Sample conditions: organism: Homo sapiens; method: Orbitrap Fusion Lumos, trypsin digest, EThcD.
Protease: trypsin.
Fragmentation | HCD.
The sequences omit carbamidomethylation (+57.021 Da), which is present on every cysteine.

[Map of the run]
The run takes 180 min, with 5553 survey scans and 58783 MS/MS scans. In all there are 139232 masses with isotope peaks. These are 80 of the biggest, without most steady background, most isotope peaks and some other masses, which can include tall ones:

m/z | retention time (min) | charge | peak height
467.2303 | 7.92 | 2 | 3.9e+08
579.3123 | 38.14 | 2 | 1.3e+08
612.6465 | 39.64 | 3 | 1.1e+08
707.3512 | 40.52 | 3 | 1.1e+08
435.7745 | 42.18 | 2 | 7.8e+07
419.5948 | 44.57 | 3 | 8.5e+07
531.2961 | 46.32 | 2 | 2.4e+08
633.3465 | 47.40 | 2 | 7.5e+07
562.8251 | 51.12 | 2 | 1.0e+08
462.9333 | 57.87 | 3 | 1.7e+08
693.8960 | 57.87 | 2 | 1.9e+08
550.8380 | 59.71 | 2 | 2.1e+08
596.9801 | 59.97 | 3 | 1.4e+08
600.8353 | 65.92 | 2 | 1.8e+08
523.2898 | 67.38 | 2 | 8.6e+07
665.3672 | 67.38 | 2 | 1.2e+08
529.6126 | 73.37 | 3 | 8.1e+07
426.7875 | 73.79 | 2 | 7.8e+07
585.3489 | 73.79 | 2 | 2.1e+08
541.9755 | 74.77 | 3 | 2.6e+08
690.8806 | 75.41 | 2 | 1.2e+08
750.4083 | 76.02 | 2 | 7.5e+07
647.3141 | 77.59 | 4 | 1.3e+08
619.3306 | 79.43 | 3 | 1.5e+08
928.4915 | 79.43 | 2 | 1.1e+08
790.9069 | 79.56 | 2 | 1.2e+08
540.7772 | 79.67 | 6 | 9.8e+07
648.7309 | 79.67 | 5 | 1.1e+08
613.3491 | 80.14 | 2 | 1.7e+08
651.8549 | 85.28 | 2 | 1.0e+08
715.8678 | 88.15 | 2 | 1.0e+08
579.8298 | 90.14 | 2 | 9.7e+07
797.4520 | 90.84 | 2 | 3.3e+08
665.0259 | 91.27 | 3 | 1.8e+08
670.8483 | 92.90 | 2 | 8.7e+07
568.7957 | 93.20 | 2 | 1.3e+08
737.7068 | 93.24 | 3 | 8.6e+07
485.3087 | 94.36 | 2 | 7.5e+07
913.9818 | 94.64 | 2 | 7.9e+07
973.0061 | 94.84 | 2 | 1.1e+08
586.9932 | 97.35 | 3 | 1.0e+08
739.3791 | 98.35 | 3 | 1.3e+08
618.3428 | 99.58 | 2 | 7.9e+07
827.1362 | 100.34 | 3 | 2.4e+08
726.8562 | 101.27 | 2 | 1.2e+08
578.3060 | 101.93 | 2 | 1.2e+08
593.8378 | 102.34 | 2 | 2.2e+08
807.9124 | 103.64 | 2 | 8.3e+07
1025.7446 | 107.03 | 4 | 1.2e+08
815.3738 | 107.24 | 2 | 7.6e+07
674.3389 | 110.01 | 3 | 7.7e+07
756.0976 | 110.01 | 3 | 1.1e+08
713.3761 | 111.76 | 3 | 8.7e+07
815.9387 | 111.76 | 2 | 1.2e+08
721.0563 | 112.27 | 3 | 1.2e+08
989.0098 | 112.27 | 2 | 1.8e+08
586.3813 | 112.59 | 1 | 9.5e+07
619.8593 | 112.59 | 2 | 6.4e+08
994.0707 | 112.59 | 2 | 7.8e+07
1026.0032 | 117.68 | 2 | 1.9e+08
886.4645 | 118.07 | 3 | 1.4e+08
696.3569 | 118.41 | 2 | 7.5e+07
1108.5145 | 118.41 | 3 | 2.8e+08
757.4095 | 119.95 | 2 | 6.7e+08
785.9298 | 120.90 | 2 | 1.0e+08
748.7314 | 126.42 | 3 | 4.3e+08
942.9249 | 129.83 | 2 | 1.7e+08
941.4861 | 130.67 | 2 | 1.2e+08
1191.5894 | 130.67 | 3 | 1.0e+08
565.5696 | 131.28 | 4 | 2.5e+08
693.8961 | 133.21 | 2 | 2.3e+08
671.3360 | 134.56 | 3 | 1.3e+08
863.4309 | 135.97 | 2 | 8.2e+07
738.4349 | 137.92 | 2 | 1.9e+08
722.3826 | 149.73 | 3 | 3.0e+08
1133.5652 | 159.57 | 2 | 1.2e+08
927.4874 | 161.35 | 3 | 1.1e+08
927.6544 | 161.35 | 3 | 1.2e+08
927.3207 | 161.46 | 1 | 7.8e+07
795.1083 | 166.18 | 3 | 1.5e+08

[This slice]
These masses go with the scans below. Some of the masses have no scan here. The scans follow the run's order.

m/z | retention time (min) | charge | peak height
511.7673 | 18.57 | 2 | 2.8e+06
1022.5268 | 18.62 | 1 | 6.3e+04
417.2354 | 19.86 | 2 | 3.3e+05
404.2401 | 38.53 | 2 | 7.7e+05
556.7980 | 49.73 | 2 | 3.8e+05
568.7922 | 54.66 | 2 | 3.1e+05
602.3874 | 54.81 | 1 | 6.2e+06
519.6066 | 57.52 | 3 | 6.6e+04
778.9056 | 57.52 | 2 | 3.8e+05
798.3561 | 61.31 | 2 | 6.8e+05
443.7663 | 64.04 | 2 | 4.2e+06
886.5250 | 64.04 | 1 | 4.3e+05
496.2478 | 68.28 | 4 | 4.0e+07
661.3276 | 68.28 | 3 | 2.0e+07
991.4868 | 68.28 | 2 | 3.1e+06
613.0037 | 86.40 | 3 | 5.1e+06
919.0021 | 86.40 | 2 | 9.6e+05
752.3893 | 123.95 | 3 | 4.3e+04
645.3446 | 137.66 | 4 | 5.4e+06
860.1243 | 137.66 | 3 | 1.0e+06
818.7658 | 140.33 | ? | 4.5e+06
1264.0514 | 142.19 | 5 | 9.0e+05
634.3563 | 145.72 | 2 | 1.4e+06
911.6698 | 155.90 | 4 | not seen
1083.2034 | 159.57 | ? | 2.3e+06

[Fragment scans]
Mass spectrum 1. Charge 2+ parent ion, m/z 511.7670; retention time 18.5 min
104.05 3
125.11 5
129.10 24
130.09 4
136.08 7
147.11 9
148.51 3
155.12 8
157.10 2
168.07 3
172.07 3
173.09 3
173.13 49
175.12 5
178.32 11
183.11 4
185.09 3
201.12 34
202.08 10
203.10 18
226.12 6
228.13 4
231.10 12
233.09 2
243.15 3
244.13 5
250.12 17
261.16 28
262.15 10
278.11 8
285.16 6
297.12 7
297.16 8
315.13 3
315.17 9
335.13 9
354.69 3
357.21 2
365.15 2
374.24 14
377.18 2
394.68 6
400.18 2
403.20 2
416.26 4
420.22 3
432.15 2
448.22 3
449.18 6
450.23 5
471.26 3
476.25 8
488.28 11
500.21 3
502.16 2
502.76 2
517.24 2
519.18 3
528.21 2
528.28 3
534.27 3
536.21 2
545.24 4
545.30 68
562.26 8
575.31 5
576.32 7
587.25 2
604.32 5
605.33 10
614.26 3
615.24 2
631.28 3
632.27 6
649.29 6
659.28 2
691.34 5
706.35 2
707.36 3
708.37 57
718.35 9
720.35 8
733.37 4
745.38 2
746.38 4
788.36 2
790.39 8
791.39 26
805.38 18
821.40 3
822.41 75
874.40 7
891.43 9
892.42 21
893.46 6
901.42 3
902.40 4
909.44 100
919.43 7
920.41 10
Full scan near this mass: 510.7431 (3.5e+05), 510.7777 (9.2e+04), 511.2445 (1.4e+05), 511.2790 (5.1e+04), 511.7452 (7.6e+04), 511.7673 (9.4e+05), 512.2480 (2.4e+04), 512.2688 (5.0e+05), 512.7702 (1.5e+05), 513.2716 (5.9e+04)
Leading candidate: LSNYGNLNK
Confidence: very high, 99%
Matched peaks:
- y8, 909.44
- y7, 822.41
- y5, 545.30
- y6, 708.37
- a2, 173.13
- b2, 201.12
- y2, 261.16
- y1-18, 129.10
- y8-17, 892.42
- y7-17, 805.38
- internal NY-28, 250.12
- y3, 374.24
- y4, 488.28
- internal SN, 202.08
- y8-18, 891.43
- b3, 315.17
- y1, 147.11
- internal NYG, 335.13
- b3-18, 297.16
- internal NY, 278.11
- immonium Y, 136.08
- b6-17, 632.27
- internal NYGN, 449.18
- internal GNL, 285.16
- b6, 649.29
- y2-17, 244.13
- y6-17, 691.34
- internal NL, 228.13
- b2-18, 183.11
- y1-17, 130.09
- y5-17, 528.28
- internal GN, 172.07
- y6^2, 354.69
- internal YGNL, 448.22
- b6-18, 631.28
- y4-17, 471.26
- y2-18, 243.15
- y7-17^2, 403.20
- internal SNY, 365.15
- precursor-18^2, 502.76
- y3-17, 357.21
- b5-18, 517.24
Further peaks fit a co-eluting peptide: EANMVVDSR [z=2] - y1 175.12, y2 262.15, b3 315.13, y3 377.18, y4 476.25, b5 545.24, y5 575.31, y6 706.35

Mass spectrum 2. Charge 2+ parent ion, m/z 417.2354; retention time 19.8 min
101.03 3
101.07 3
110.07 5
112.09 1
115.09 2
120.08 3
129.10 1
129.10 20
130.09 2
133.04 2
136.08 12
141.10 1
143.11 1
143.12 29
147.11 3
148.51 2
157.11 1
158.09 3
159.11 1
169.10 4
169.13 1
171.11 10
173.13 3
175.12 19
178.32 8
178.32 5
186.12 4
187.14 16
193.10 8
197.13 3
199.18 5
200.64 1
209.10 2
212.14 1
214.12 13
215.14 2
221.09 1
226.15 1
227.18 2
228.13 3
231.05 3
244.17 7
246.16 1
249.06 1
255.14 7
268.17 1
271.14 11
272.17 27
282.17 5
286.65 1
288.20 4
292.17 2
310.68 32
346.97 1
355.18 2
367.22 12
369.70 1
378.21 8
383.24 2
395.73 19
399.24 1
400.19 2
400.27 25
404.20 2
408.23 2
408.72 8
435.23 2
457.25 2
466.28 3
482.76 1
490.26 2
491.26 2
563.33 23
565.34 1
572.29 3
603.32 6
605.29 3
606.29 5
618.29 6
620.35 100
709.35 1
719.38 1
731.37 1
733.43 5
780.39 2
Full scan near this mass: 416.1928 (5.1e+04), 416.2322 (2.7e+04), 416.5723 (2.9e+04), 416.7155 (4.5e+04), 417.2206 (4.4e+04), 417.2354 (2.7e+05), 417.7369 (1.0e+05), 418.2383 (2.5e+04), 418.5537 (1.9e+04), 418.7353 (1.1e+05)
Leading candidate: [Carbamyl]-GLGYKPR
Confidence: high, 85%
Matched peaks:
- y5, 620.35
- y5^2, 310.68
- internal LG-28, 143.12
- y2, 272.17
- y3, 400.27
- y4, 563.33
- y1, 175.12
- b2, 214.12
- immonium Y, 136.08
- y6^2, 367.22
- b3, 271.14
- internal LG, 171.11
- precursor-17^2, 408.72
- internal GY-28, 193.10
- y2-17, 255.14
- y5-17, 603.32
- y4^2, 282.17
- y6, 733.43
- a2, 186.12
- b1, 101.03
- y1-17, 158.09
- internal YK, 292.17
- precursor-18^2, 408.23
- y3-17, 383.24
- y1-18, 157.11
- internal KP, 226.15
- immonium R-17, 112.09
- internal GY, 221.09

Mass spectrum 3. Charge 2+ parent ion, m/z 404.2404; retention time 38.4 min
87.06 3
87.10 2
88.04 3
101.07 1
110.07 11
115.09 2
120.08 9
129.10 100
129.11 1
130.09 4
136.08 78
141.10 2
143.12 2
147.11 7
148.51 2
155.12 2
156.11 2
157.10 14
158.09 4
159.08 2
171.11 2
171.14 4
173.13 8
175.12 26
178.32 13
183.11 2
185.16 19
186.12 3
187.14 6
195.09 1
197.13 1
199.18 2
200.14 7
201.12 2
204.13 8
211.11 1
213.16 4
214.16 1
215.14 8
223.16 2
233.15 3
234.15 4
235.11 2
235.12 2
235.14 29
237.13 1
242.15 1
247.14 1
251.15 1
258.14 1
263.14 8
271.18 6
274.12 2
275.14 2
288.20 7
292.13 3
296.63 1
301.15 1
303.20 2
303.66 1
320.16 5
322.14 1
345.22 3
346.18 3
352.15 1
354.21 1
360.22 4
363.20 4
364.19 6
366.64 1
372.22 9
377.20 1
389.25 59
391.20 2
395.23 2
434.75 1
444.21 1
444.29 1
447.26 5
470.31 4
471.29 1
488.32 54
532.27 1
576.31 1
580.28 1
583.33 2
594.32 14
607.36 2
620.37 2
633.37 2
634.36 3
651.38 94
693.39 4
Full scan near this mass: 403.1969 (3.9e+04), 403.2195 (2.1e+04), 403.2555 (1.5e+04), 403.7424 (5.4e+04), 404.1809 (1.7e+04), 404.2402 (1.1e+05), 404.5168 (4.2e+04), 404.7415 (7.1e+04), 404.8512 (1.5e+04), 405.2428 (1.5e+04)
Leading candidate: GVYVTLR
Confidence: very high, 98%
Matched peaks:
- a2, 129.10
- y5, 651.38
- immonium Y, 136.08
- y3, 389.25
- y4, 488.32
- internal VY-28, 235.14
- y1, 175.12
- b2, 157.10
- y3-17, 372.22
- internal TL, 215.14
- internal VT-28, 173.13
- internal VY, 263.14
- y2, 288.20
- internal TL-28, 187.14
- y2-17, 271.18
- internal YVT, 364.19
- b3, 320.16
- y4-18, 470.31
- y1-17, 158.09
- y5-17, 634.36
- internal YVT-18, 346.18
- precursor-18^2, 395.23
- internal VT-18, 183.11
- internal VT, 201.12
- y4-17, 471.29
- internal TL-18, 197.13

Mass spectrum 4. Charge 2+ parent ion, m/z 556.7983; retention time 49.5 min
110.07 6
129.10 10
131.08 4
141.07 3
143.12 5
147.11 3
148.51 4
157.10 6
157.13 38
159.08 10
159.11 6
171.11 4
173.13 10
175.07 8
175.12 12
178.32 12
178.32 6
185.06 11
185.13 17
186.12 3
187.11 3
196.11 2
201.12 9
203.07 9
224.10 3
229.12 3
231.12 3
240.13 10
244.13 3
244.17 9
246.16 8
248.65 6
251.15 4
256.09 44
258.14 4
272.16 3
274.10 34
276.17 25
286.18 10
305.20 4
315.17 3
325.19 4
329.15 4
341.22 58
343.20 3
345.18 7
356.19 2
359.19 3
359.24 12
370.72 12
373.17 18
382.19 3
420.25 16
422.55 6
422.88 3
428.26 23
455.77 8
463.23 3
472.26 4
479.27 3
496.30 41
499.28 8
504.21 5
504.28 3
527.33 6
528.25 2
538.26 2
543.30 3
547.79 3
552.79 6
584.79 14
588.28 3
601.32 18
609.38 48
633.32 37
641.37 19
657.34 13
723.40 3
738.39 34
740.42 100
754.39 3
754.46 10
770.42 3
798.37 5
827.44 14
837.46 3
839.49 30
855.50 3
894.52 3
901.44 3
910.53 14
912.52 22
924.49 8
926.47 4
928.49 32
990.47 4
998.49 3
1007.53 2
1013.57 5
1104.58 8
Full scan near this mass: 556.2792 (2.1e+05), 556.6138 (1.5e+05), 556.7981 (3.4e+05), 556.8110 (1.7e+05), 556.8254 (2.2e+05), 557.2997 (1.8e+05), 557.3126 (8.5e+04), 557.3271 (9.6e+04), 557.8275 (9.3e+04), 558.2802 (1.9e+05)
Leading candidate: DSAVMLHLAR
Confidence: very high, 99%
Matched peaks:
- y6, 740.42
- y5, 609.38
- b3-18, 256.09
- y4, 496.30
- internal LA-28, 157.13
- b3, 274.10
- y7, 839.49
- b4, 373.17
- internal LA, 185.13
- y7^2, 420.25
- y8, 910.53
- y6^2, 370.72
- y1, 175.12
- y3, 359.24
- b2-18, 185.06
- internal SA, 159.08
- b2, 203.07
- a2, 175.07
- y8^2, 455.77
- y2, 246.16
- y9^2, 499.28
- a4, 345.18
- immonium H, 110.07
- internal AV-28, 143.12
- b5, 504.21
- y5^2, 305.20
- internal SA-28, 131.08
- internal AV, 171.11
- internal LH, 251.15
- y6-17, 723.40
- precursor-18^2, 547.79
- y4-17, 479.27
- internal VM, 231.12
- internal MLH, 382.19
- internal SA-18, 141.07
Further peaks fit a co-eluting peptide: VTGTLNVPVGR [z=2] - b2 201.12, b3 258.14, b4 359.19, y4 428.26, y5 527.33, y6 641.37, y7 754.46, y8 855.50, y9 912.52, y10 1013.57

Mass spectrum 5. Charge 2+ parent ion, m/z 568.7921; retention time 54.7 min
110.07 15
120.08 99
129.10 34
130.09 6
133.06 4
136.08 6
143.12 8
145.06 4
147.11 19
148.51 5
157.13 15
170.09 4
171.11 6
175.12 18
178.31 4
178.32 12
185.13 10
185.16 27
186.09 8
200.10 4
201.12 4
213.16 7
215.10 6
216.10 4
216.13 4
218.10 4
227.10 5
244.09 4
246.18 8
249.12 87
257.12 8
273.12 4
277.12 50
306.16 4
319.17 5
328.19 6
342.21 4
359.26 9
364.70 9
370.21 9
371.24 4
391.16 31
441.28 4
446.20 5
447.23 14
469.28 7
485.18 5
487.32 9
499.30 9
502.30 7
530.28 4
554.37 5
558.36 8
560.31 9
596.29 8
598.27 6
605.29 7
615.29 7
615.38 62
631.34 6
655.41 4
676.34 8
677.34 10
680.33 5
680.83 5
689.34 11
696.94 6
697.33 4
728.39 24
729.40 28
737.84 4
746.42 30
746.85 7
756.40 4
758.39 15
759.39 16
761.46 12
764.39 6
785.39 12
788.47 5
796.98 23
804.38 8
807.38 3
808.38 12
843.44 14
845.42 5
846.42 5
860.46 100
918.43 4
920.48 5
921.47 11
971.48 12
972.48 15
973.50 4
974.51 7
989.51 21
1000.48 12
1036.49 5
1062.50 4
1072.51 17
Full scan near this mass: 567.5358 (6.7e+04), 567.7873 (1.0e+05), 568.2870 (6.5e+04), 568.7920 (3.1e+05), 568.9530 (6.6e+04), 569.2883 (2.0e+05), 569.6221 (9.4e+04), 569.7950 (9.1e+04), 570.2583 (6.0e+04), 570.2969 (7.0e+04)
Leading candidate: FENMGAQLVK
Confidence: very high, 99%
Matched peaks:
- y8, 860.46
- immonium F, 120.08
- a2, 249.12
- y6, 615.38
- b2, 277.12
- y1-18, 129.10
- b3, 391.16
- y7, 746.42
- y7-17, 729.40
- internal LV-28, 185.16
- y9, 989.51
- y1, 147.11
- y8-17, 843.44
- y3, 359.26
- internal GAQL, 370.21
- y4, 487.32
- y2, 246.18
- y5, 558.36
- internal GAQ, 257.12
- internal LV, 213.16
- y1-17, 130.09
- internal EN-28, 216.10
- internal EN, 244.09
- internal AQ, 200.10

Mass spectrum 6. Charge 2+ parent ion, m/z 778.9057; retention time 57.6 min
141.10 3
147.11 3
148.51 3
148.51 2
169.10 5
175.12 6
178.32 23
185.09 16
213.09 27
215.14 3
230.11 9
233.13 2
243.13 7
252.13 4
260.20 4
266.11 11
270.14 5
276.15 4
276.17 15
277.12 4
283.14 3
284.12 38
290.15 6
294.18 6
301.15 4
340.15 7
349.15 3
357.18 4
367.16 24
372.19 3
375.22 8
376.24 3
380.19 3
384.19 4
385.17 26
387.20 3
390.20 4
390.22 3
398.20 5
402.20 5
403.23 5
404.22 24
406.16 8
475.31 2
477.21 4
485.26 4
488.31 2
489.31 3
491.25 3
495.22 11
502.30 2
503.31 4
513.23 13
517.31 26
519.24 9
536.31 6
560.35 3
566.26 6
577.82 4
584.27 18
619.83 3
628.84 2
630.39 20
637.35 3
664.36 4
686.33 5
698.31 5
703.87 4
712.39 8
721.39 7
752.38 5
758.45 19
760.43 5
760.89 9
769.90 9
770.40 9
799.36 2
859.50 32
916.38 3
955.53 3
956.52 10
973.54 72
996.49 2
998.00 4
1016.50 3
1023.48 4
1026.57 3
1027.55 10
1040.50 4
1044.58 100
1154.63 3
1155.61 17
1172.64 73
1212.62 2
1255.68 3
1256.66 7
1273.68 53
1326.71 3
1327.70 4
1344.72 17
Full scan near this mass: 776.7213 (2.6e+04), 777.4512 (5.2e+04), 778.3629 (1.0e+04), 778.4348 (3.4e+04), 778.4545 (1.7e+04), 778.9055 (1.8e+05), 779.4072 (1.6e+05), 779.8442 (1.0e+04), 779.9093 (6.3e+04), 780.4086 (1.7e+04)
Leading candidate: DPATQANTQLLQTR
Confidence: very high, 99%
Matched peaks:
- y9, 1044.58
- y10, 1172.64
- y8, 973.54
- y11, 1273.68
- b3, 284.12
- y7, 859.50
- b2, 213.09
- b4, 385.17
- y4, 517.31
- y3, 404.22
- b4-18, 367.16
- y5, 630.39
- y6, 758.45
- b6, 584.27
- y10-17, 1155.61
- y12, 1344.72
- a2, 185.09
- y2, 276.17
- b5, 513.23
- b5-18, 495.22
- b3-18, 266.11
- y9-17, 1027.55
- y8-17, 956.52
- precursor-17^2, 770.40
- precursor-18^2, 769.90
- internal TQ, 230.11
- y13-18^2, 712.39
- y11-17, 1256.66
- y13^2, 721.39
- y1, 175.12
- b6-18, 566.26
- internal PAT, 270.14
- internal PATQ, 398.20
- internal PA, 169.10
- b7, 698.31
- y10-18^2, 577.82
- b10, 1040.50
- y12-17, 1327.70
- internal ATQ, 301.15
- internal PAT-18, 252.13
- a4, 357.18
- b10-17, 1023.48
- internal PA-28, 141.10
- y9-18, 1026.57
- internal ATQ-18, 283.14
- y12-18, 1326.71
- y10-18, 1154.63
- internal ATQA, 372.19
- y3-17, 387.20
- y11^2, 637.35
- y8-18, 955.53
- y11-18, 1255.68
- y11-17^2, 628.84
- b8, 799.36

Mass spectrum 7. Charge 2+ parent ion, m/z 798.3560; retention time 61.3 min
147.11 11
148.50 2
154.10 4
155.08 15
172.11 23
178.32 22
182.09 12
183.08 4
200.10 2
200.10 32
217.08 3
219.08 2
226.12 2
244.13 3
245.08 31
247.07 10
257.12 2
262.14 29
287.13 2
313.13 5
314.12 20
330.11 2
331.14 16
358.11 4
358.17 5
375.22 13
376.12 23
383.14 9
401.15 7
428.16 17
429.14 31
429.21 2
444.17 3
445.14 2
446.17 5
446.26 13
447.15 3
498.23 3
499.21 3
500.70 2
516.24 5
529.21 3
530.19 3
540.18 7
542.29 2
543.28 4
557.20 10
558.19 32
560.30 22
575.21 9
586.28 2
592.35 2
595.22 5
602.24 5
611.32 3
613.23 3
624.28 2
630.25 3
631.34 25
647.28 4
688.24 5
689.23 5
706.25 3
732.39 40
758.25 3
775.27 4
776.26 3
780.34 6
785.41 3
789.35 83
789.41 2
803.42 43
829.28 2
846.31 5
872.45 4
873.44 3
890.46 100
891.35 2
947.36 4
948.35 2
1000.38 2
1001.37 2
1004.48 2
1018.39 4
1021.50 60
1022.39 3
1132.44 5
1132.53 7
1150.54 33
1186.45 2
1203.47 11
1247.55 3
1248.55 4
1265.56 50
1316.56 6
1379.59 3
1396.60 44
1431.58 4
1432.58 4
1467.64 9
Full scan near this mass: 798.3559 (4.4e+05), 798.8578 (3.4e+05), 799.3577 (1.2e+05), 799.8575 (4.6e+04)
Leading candidate: QAMDEMSATANAIDK
Confidence: very high, 99%
Matched peaks:
- y9, 890.46
- precursor-18^2, 789.35
- y10, 1021.50
- y12, 1265.56
- y13, 1396.60
- y8, 803.42
- y7, 732.39
- y11, 1150.54
- b2, 200.10
- b5-17, 558.19
- b4-17, 429.14
- internal DE, 245.08
- y2, 262.14
- y6, 631.34
- internal MDE, 376.12
- a2, 172.11
- y5, 560.30
- b3-17, 314.12
- b4-18, 428.16
- b3, 331.14
- y4, 446.26
- y3, 375.22
- b2-18, 182.09
- y1, 147.11
- b12-18, 1203.47
- b5-18, 557.20
- internal MD, 247.07
- y14, 1467.64
- b5, 575.21
- y11-18, 1132.53
- b13-18, 1316.56
- b11-18, 1132.44
- b8-18, 846.31
- internal ATAN, 358.17
- b6-17, 689.23
- b4, 446.17
- b3-18, 313.13
- b6-18, 688.24
- b10-18, 1018.39
- b2-17, 183.08
- y9-18, 872.45
- b14-17, 1432.58
- y5-17, 543.28
- internal MDE-18, 358.11
- b9-18, 947.36
- y12-17, 1248.55
- b14-18, 1431.58
- b7-18, 775.27
- y9-17, 873.44
- internal AMDE, 447.15
- b6, 706.25
- b7-17, 776.26
- y12-18, 1247.55
- y2-18, 244.13
- y13-17, 1379.59
- internal DE-28, 217.08
- y8-18, 785.41
- internal MS, 219.08
- y5-18, 542.29
- internal ANA, 257.12
- internal TAN, 287.13
- b9-17, 948.35
- y12-18^2, 624.28

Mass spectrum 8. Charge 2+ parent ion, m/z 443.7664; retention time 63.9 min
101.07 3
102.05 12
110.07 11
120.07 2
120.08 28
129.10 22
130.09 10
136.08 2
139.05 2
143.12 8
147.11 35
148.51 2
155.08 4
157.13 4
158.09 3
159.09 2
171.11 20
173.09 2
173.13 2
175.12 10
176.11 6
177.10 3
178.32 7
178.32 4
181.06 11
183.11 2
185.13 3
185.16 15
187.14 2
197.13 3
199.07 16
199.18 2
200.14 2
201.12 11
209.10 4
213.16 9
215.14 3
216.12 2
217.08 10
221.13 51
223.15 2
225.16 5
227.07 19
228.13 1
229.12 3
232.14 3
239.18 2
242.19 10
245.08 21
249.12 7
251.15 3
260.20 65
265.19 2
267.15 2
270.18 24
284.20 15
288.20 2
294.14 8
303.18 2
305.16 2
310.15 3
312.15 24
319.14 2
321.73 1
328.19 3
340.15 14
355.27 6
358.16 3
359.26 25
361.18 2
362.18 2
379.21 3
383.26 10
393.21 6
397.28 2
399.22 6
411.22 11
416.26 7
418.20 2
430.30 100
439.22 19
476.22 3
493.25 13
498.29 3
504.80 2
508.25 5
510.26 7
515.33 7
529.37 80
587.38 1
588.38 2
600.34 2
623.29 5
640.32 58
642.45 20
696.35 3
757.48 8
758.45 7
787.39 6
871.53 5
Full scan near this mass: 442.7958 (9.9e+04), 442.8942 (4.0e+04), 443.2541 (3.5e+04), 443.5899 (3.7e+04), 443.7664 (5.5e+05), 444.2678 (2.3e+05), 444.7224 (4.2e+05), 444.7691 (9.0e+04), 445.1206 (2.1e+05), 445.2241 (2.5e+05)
Leading candidate: EDIVAVLK
Confidence: very high, 99%
Matched peaks:
- y4, 430.30
- y5, 529.37
- y2, 260.20
- y1, 147.11
- y3, 359.26
- internal VAV, 270.18
- y1-18, 129.10
- b2, 245.08
- y6, 642.45
- internal VA, 171.11
- b4-18, 439.22
- b2-18, 227.07
- internal IV-28, 185.16
- internal IVA, 284.20
- b3-18, 340.15
- a1, 102.05
- internal DI-28, 201.12
- internal IVAV, 383.26
- y2-18, 242.19
- y1-17, 130.09
- a2, 217.08
- internal IV, 213.16
- y7, 757.48
- internal VA-28, 143.12
- b5-18, 510.26
- internal DIVA, 399.22
- internal DI, 229.12
- b3, 358.16
- internal DIV, 328.19
- y5^2, 265.19
- y6^2, 321.73
Further peaks fit a co-eluting peptide: FTAHLGSVVQLR [z=3] - y1 175.12, b2 249.12, y2 288.20, y3 416.26, y4 515.33, y7 758.45, y8 871.53

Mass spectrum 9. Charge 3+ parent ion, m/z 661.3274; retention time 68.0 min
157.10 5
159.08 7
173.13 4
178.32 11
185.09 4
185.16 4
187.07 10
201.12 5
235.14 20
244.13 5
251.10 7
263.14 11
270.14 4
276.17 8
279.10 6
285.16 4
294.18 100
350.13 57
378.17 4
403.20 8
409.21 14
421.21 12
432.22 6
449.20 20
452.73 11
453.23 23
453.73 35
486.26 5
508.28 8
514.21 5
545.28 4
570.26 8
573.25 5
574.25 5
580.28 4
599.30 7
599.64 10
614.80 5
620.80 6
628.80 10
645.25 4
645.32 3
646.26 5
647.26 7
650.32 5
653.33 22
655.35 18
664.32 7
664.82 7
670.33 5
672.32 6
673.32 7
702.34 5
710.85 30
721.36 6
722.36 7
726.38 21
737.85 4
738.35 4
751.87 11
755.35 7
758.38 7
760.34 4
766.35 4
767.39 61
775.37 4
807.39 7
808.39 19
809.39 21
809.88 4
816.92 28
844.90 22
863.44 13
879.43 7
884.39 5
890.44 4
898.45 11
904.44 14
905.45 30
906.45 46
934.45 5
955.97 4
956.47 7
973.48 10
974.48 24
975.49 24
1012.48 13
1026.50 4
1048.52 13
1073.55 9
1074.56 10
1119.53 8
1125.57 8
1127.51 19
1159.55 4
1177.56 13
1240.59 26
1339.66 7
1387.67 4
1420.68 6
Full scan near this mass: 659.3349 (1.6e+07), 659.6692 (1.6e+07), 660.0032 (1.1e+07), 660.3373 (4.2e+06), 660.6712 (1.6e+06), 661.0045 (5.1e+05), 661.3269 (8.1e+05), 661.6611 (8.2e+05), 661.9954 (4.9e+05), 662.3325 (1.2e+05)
Leading candidate: ADYVIDKEGQHAFVDFK
Confidence: very high, 99%
Matched peaks:
- y2, 294.18
- y13^2, 767.39
- b3, 350.13
- y12^2, 710.85
- y14^2, 816.92
- b15^2, 844.90
- y11^2, 653.33
- y6, 726.38
- b4, 449.20
- internal YV-28, 235.14
- y5, 655.35
- y3, 409.21
- y9, 1048.52
- y7, 863.44
- y10, 1177.56
- a4, 421.21
- y15^2, 898.45
- internal YV, 263.14
- b2, 187.07
- y8-18, 973.48
- y15^3+i, 599.64
- b11^2, 628.80
- y2-18, 276.17
- b10, 1119.53
- y4, 508.28
- b12^2+i, 664.82
- y16^2+i, 956.47
- y15^3, 599.30
- a2, 159.08
- b12^2, 664.32
- y13-18^2, 758.38
- internal DY-28, 251.10
- internal DY, 279.10
- y7^2, 432.22
- y12, 1420.68
- internal DK, 244.13
- y12-17^2, 702.34
- internal IDKE, 486.26
- b8, 934.45
- internal DYV, 378.17
- b13^2+i, 738.35
- b13^2, 737.85
- y16^2, 955.97
- y10-18^2, 580.28
- y10-18, 1159.55

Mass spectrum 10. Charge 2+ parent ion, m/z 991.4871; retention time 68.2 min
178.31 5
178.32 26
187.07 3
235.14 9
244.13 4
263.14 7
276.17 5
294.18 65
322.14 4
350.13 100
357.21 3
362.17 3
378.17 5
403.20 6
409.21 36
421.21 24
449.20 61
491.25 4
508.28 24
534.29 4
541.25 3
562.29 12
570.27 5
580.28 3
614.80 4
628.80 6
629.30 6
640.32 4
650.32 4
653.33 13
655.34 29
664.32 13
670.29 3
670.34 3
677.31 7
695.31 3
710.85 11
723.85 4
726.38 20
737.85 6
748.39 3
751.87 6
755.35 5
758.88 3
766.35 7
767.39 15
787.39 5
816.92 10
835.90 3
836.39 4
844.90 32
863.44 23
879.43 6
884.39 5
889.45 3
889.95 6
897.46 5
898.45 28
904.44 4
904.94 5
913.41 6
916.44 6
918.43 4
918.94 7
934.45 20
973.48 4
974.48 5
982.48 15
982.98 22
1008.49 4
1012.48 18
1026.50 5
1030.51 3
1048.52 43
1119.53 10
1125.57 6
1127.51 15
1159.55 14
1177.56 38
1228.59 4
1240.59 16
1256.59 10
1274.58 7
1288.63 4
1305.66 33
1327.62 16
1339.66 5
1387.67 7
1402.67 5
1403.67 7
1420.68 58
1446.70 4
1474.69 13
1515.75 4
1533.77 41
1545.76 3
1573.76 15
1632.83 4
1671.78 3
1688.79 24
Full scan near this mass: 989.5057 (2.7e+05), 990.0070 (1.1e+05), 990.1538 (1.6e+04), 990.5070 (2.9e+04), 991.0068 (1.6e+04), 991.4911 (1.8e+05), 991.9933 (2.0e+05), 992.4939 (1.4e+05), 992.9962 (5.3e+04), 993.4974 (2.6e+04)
Same neutral mass as scan 9, in a different charge state and at about the same time. The peaks in common include that scan's y9, y10, y11^2, y12, y12^2, y13^2, y14^2 and y15^2.
Leading candidate: ADYVIDKEGQHAFVDFK
Confidence: very high, 99%
Matched peaks:
- b3, 350.13
- y2, 294.18
- b4, 449.20
- y12, 1420.68
- y9, 1048.52
- y13, 1533.77
- y10, 1177.56
- y3, 409.21
- y11, 1305.66
- b15^2, 844.90
- y5, 655.34
- y15^2, 898.45
- a4, 421.21
- b15, 1688.79
- y4, 508.28
- y7, 863.44
- precursor-17^2, 982.98
- b8, 934.45
- y6, 726.38
- b12, 1327.62
- y13^2, 767.39
- precursor-18^2, 982.48
- b14, 1573.76
- y10-18, 1159.55
- b12^2, 664.32
- b13, 1474.69
- y11^2, 653.33
- b5, 562.29
- y12^2, 710.85
- b10, 1119.53
- b11, 1256.59
- y14^2, 816.92
- internal YV-28, 235.14
- b6, 677.31
- b16^2+i, 918.94
- internal YV, 263.14
- y12-17, 1403.67
- b8-18, 916.44
- b13^2, 737.85
- b11^2, 628.80
- b11^2+i, 629.30
- y15-17^2, 889.95
- y12-18, 1402.67
- y2-18, 276.17
- internal DYV, 378.17
- b14^2, 787.39
- y8-17, 974.48
- y4-17, 491.25
- a11, 1228.59
- y14, 1632.83
- b15-17^2, 836.39
- y11-17, 1288.63
- y13-18, 1515.75
- a3, 322.14
- a5, 534.29
- b16^2, 918.43
- a13, 1446.70
- internal DK, 244.13
- a14, 1545.76
- internal FVD, 362.17
- y9-18, 1030.51
- internal IDK, 357.21
- y15-18^2, 889.45
- b2, 187.07
- b15-18^2, 835.90
- y13-17^2, 758.88
- y10-18^2, 580.28
- b15-17, 1671.78

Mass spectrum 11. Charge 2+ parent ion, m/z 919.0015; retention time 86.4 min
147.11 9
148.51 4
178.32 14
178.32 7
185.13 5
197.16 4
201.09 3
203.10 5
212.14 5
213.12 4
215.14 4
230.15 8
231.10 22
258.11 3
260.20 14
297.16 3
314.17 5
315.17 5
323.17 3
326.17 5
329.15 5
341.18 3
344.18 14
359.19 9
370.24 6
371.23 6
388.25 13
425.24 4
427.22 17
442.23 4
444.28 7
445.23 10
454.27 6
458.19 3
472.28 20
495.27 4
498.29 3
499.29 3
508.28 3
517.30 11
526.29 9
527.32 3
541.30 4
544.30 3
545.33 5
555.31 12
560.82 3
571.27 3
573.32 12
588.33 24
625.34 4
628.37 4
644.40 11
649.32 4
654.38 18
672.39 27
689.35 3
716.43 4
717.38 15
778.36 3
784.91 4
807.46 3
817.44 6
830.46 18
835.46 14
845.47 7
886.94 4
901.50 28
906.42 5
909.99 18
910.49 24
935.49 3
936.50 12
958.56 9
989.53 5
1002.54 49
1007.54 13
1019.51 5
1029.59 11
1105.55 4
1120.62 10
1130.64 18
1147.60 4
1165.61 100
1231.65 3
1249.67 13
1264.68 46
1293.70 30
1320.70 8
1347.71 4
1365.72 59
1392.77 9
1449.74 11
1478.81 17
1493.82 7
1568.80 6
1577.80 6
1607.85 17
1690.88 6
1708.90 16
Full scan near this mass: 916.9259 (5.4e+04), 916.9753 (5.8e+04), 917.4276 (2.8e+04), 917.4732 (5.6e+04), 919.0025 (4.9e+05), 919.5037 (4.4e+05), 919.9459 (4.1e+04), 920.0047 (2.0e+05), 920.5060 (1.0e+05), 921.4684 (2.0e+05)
Leading candidate: KTELTVYTALEAEQLK
Confidence: very high, 99%
Matched peaks:
- y10, 1165.61
- y12, 1365.72
- y9, 1002.54
- y11, 1264.68
- y8, 901.50
- b6, 672.39
- y5, 588.33
- precursor-17^2, 910.49
- internal TE, 231.10
- b4, 472.28
- precursor-18^2, 909.99
- b6-18, 654.38
- y7, 830.46
- y13, 1478.81
- y14, 1607.85
- y15, 1708.90
- y6, 717.38
- b7, 835.46
- internal TEL, 344.18
- y2, 260.20
- b11, 1249.67
- y3, 388.25
- b9, 1007.54
- b5-18, 555.31
- b5, 573.32
- b8, 936.50
- y4, 517.30
- b13, 1449.74
- a6, 644.40
- internal TELT, 445.23
- b10, 1120.62
- b3, 359.19
- y1, 147.11
- b2, 230.15
- b12, 1320.70
- a4, 444.28
- b4-18, 454.27
- b15, 1690.88
- b14, 1577.80
- y3-18, 370.24
- y3-17, 371.23
- b7-18, 817.44
- internal AEQ, 329.15
- b9-18, 989.53
- internal TEL-18, 326.17
- a5, 545.33
- internal AL, 185.13
- b2-18, 212.14
- internal ALE, 314.17
- internal TE-28, 203.10
- internal AEQL, 442.23
- b11^2, 625.34
- internal LT, 215.14
- b9-18^2, 495.27
- y10-18, 1147.60
- b2-17, 213.12
- y12-18, 1347.71
- internal EA, 201.09
- a7, 807.46
- y4-18, 499.29
- b3-18, 341.18
- b10^2, 560.82
- internal EQ, 258.11
- b11-18, 1231.65
- internal EAEQ, 458.19

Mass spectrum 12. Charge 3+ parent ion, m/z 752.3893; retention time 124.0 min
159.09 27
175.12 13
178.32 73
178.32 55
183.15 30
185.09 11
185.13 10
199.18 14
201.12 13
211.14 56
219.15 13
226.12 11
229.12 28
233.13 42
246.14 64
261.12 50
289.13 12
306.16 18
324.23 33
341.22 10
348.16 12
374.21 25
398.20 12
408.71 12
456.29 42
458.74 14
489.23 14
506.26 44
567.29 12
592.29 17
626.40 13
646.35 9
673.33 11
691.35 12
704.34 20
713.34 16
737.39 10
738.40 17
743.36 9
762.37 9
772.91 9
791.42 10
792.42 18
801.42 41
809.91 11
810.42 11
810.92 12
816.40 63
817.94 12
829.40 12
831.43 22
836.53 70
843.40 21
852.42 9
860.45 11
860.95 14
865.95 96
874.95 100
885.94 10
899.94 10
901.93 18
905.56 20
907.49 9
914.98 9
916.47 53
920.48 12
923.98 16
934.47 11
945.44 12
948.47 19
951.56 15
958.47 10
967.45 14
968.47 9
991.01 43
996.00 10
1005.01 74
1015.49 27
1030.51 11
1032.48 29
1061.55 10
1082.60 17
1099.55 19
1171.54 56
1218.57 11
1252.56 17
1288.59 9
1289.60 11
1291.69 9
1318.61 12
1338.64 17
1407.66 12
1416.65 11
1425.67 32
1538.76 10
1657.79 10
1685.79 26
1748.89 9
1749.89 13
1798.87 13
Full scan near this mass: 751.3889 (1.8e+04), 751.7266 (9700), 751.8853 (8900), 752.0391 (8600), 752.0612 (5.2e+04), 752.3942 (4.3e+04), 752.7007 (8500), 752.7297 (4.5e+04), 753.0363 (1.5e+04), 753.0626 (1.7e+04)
Leading candidate: LPLPTAQGEVREPSWSPYLN isolated at M+1
Confidence: high, 90%
Matched peaks:
- b16^2, 874.95
- b16-18^2, 865.95
- b18^2, 1005.01
- y2, 246.14
- b2, 211.14
- y4, 506.26
- b3, 324.23
- a2, 183.15
- y2-17, 229.12
- immonium W, 159.09
- internal PYL, 374.21
- b15^2, 831.43
- b14^2, 738.40
- y4-17, 489.23
- b16+i, 1749.89
- y8-18, 945.44
- internal SPY, 348.16
- internal PTAQ, 398.20
- b19^2, 1061.55
- b18-18^2, 996.00
- b16, 1748.89
- b9, 907.49
- b12, 1291.69
- b12^2, 646.35

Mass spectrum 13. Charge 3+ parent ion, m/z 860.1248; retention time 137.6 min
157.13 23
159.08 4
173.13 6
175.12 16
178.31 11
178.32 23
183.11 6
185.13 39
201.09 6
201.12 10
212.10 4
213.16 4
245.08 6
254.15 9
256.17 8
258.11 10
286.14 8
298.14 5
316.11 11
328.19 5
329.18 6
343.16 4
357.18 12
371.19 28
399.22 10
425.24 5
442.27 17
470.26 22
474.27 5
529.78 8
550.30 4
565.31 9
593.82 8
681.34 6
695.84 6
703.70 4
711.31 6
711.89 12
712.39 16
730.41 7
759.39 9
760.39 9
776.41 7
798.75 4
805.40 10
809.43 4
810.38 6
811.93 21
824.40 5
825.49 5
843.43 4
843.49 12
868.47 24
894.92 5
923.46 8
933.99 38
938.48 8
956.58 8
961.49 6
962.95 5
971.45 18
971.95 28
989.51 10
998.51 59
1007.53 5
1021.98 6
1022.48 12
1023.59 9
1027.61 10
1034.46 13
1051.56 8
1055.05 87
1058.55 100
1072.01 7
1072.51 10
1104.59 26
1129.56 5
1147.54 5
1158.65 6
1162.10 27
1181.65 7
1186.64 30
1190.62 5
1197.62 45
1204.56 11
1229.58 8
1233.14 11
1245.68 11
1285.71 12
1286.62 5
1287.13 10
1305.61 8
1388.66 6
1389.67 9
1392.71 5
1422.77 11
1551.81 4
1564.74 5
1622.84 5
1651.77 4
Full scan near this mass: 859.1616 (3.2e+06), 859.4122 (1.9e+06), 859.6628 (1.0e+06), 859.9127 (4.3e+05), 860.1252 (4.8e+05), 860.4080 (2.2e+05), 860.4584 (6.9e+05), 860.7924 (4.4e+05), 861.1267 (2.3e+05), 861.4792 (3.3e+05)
Leading candidate: LAADVLEMIAEHVKPGVTTEALDR
Confidence: very high, 99%
Matched peaks:
- y10, 1058.55
- y19^2, 1055.05
- y18^2, 998.51
- y22^2, 1197.62
- b2, 185.13
- y17^2, 933.99
- y11, 1186.64
- b4, 371.19
- y21^2, 1162.10
- y20^2, 1104.59
- y16^2, 868.47
- a2, 157.13
- b5, 470.26
- y15^2, 811.93
- a5, 442.27
- y1, 175.12
- b7, 712.39
- y12, 1285.71
- internal AADV, 357.18
- y13^2, 711.89
- y23^2, 1233.14
- y13, 1422.77
- y18-18^2, 989.51
- internal AAD, 258.11
- internal ADVL, 399.22
- y7, 805.40
- internal VT, 201.12
- internal PGV, 254.15
- b3, 256.17
- y10^2, 529.78
- internal ADV, 286.14
- y11^2, 593.82
- y14^2, 776.41
- internal AE, 201.09
- y9, 961.49
- internal VT-18, 183.11
- internal VT-28, 173.13
- y4, 474.27
- internal DVL, 328.19
- y15, 1622.84
- b13, 1392.71
- y14, 1551.81
- b8, 843.43
- internal VL, 213.16
- b15^2, 809.43
- y22^3, 798.75

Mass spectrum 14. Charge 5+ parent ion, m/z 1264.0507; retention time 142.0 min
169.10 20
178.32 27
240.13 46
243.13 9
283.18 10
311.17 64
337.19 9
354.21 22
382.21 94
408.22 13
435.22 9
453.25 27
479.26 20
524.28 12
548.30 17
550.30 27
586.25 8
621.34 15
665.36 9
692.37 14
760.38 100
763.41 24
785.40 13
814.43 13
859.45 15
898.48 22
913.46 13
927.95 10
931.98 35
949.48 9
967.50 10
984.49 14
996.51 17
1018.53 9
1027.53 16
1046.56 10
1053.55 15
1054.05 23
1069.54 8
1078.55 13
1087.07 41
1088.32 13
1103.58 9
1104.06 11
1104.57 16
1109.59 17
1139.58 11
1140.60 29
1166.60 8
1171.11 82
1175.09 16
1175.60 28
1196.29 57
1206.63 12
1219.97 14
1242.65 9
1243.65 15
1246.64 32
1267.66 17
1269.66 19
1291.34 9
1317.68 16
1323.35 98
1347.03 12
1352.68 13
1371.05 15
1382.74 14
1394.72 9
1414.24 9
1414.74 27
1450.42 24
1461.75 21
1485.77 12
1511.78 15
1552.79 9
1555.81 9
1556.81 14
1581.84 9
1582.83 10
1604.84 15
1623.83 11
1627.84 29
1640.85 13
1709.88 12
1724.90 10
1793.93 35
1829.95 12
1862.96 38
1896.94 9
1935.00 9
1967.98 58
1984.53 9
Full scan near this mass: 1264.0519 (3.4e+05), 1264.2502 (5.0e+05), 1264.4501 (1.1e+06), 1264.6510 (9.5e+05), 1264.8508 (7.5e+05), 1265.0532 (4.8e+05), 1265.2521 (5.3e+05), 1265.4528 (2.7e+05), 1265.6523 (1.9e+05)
Leading candidate: no peptide assigned

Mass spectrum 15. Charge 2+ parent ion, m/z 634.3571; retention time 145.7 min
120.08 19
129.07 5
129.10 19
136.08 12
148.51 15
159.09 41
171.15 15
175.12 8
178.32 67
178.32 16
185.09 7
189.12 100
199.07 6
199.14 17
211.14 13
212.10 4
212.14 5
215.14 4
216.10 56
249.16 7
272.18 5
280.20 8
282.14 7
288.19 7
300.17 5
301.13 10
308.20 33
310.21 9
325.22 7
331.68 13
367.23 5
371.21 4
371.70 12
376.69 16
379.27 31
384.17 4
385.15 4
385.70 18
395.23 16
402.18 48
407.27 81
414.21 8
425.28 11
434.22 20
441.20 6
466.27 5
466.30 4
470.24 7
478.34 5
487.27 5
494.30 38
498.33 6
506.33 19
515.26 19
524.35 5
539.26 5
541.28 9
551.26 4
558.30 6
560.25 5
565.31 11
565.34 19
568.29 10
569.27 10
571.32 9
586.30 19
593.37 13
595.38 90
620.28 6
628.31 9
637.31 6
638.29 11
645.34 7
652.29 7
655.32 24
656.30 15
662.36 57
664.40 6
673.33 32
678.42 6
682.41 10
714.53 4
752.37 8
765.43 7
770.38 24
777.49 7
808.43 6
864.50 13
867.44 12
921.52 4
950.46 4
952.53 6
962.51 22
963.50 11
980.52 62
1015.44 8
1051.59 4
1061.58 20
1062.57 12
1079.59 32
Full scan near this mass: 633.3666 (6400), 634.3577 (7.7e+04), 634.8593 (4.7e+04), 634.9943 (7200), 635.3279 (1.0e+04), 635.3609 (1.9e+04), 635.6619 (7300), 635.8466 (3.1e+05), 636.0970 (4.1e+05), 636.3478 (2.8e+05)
Leading candidate: TNWLASPPLVVA
Confidence: very high, 99%
Matched peaks:
- y2, 189.12
- y6, 595.38
- internal PPLV, 407.27
- b9, 980.52
- b2, 216.10
- b3, 402.18
- immonium W, 159.09
- internal PPL, 308.20
- b10, 1079.59
- b6, 673.33
- b6-18, 655.32
- b7, 770.38
- b9-18, 962.51
- b10-18, 1061.58
- internal PPLVV, 506.33
- b4, 515.26
- b5, 586.30
- internal VV, 199.14
- internal SPPL, 395.23
- internal VV-28, 171.15
- b6-17, 656.30
- internal PL, 211.14
- b10-17, 1062.57
- b8, 867.44
- b9-17, 963.50
- b5-18, 568.29
- internal NW, 301.13
- y7, 682.41
- b5-17, 569.27
- internal PLV, 310.21
- b7-18, 752.37
- internal NWL, 414.21
- internal SP, 185.09
- y3, 288.19
- a6, 645.34
- internal SPP, 282.14
- y5, 498.33
- y7-18, 664.40
- a5, 558.30
- a9, 952.53
- b2-17, 199.07
- internal WL-28, 272.18
- internal WL, 300.17
- a4, 487.27
- internal WLA, 371.21
- b3-18, 384.17
- b3-17, 385.15
- a10, 1051.59

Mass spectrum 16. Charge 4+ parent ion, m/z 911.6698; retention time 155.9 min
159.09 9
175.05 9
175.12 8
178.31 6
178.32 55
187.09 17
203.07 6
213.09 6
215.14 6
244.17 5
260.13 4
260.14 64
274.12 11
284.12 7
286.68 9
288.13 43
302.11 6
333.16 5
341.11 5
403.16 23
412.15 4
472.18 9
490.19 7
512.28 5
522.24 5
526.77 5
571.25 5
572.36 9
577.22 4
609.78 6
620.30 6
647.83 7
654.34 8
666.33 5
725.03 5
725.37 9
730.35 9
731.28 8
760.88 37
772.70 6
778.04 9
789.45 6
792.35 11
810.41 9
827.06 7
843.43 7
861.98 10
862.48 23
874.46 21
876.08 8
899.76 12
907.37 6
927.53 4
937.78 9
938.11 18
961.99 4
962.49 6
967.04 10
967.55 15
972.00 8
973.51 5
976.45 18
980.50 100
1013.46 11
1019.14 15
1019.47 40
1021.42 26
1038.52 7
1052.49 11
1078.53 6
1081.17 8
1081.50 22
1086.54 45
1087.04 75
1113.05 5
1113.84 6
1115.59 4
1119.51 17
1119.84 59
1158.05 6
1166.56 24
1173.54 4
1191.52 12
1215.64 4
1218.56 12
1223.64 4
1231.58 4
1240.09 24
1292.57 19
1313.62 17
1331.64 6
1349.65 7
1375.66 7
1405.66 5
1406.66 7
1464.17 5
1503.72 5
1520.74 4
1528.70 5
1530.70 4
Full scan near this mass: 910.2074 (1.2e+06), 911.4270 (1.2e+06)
Leading candidate: TWDSVEDNAFFCPDPDKVPELEAYMDQLRR
Confidence: very high, 99%
Matched peaks:
- y16^2, 980.50
- y18^2+i, 1087.04
- a2, 260.14
- y28^3+i, 1119.84
- y18^2, 1086.54
- b2, 288.13
- y25^3+i, 1019.47
- y12^2, 760.88
- y20^2, 1240.09
- y19^2, 1166.56
- b3, 403.16
- y27^3+i, 1081.50
- y14^2, 874.46
- y23^3+i, 938.11
- y28^3, 1119.51
- y21^2, 1313.62
- y25^3, 1019.14
- y22^3, 899.76
- b4-18, 472.18
- y13^2, 810.41
- y19^3, 778.04
- immonium W, 159.09
- y23^3, 937.78
- y4, 572.36
- y4^2, 286.68
- y27^3, 1081.17
- y1, 175.12
- y21^3, 876.08
- y16-17^2, 972.00
- y11-17, 1406.66
- y20^3, 827.06
- y10^2, 647.83
- b4, 490.19
- internal WD, 302.11
- internal PD, 213.09
- internal DS, 203.07
- b5-18, 571.25
- y8^2, 526.77
- internal NAF, 333.16
- y12-17, 1503.72
- y20-17^2, 1231.58
- y12, 1520.74

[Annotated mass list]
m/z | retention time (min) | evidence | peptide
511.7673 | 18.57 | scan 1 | LSNYGNLNK
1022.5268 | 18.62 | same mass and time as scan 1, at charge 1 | LSNYGNLNK
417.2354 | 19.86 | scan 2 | [Carbamyl]-GLGYKPR
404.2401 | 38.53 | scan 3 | GVYVTLR
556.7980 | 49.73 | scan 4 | DSAVMLHLAR
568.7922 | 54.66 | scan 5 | FENMGAQLVK
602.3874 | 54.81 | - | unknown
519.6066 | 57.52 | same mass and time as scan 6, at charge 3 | DPATQANTQLLQTR
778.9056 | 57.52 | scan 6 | DPATQANTQLLQTR
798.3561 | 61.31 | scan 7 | QAMDEMSATANAIDK
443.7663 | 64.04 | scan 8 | EDIVAVLK
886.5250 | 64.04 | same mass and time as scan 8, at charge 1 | EDIVAVLK
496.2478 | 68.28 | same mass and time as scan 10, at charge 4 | ADYVIDKEGQHAFVDFK
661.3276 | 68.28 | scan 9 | ADYVIDKEGQHAFVDFK
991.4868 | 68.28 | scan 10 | ADYVIDKEGQHAFVDFK
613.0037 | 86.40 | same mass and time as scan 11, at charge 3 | KTELTVYTALEAEQLK
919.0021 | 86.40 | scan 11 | KTELTVYTALEAEQLK
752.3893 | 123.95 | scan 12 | LPLPTAQGEVREPSWSPYLN isolated at M+1
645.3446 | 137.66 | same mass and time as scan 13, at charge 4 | LAADVLEMIAEHVKPGVTTEALDR
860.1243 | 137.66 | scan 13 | LAADVLEMIAEHVKPGVTTEALDR
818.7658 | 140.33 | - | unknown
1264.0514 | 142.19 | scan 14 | unknown
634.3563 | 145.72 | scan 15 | TNWLASPPLVVA
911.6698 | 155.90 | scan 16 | TWDSVEDNAFFCPDPDKVPELEAYMDQLRR
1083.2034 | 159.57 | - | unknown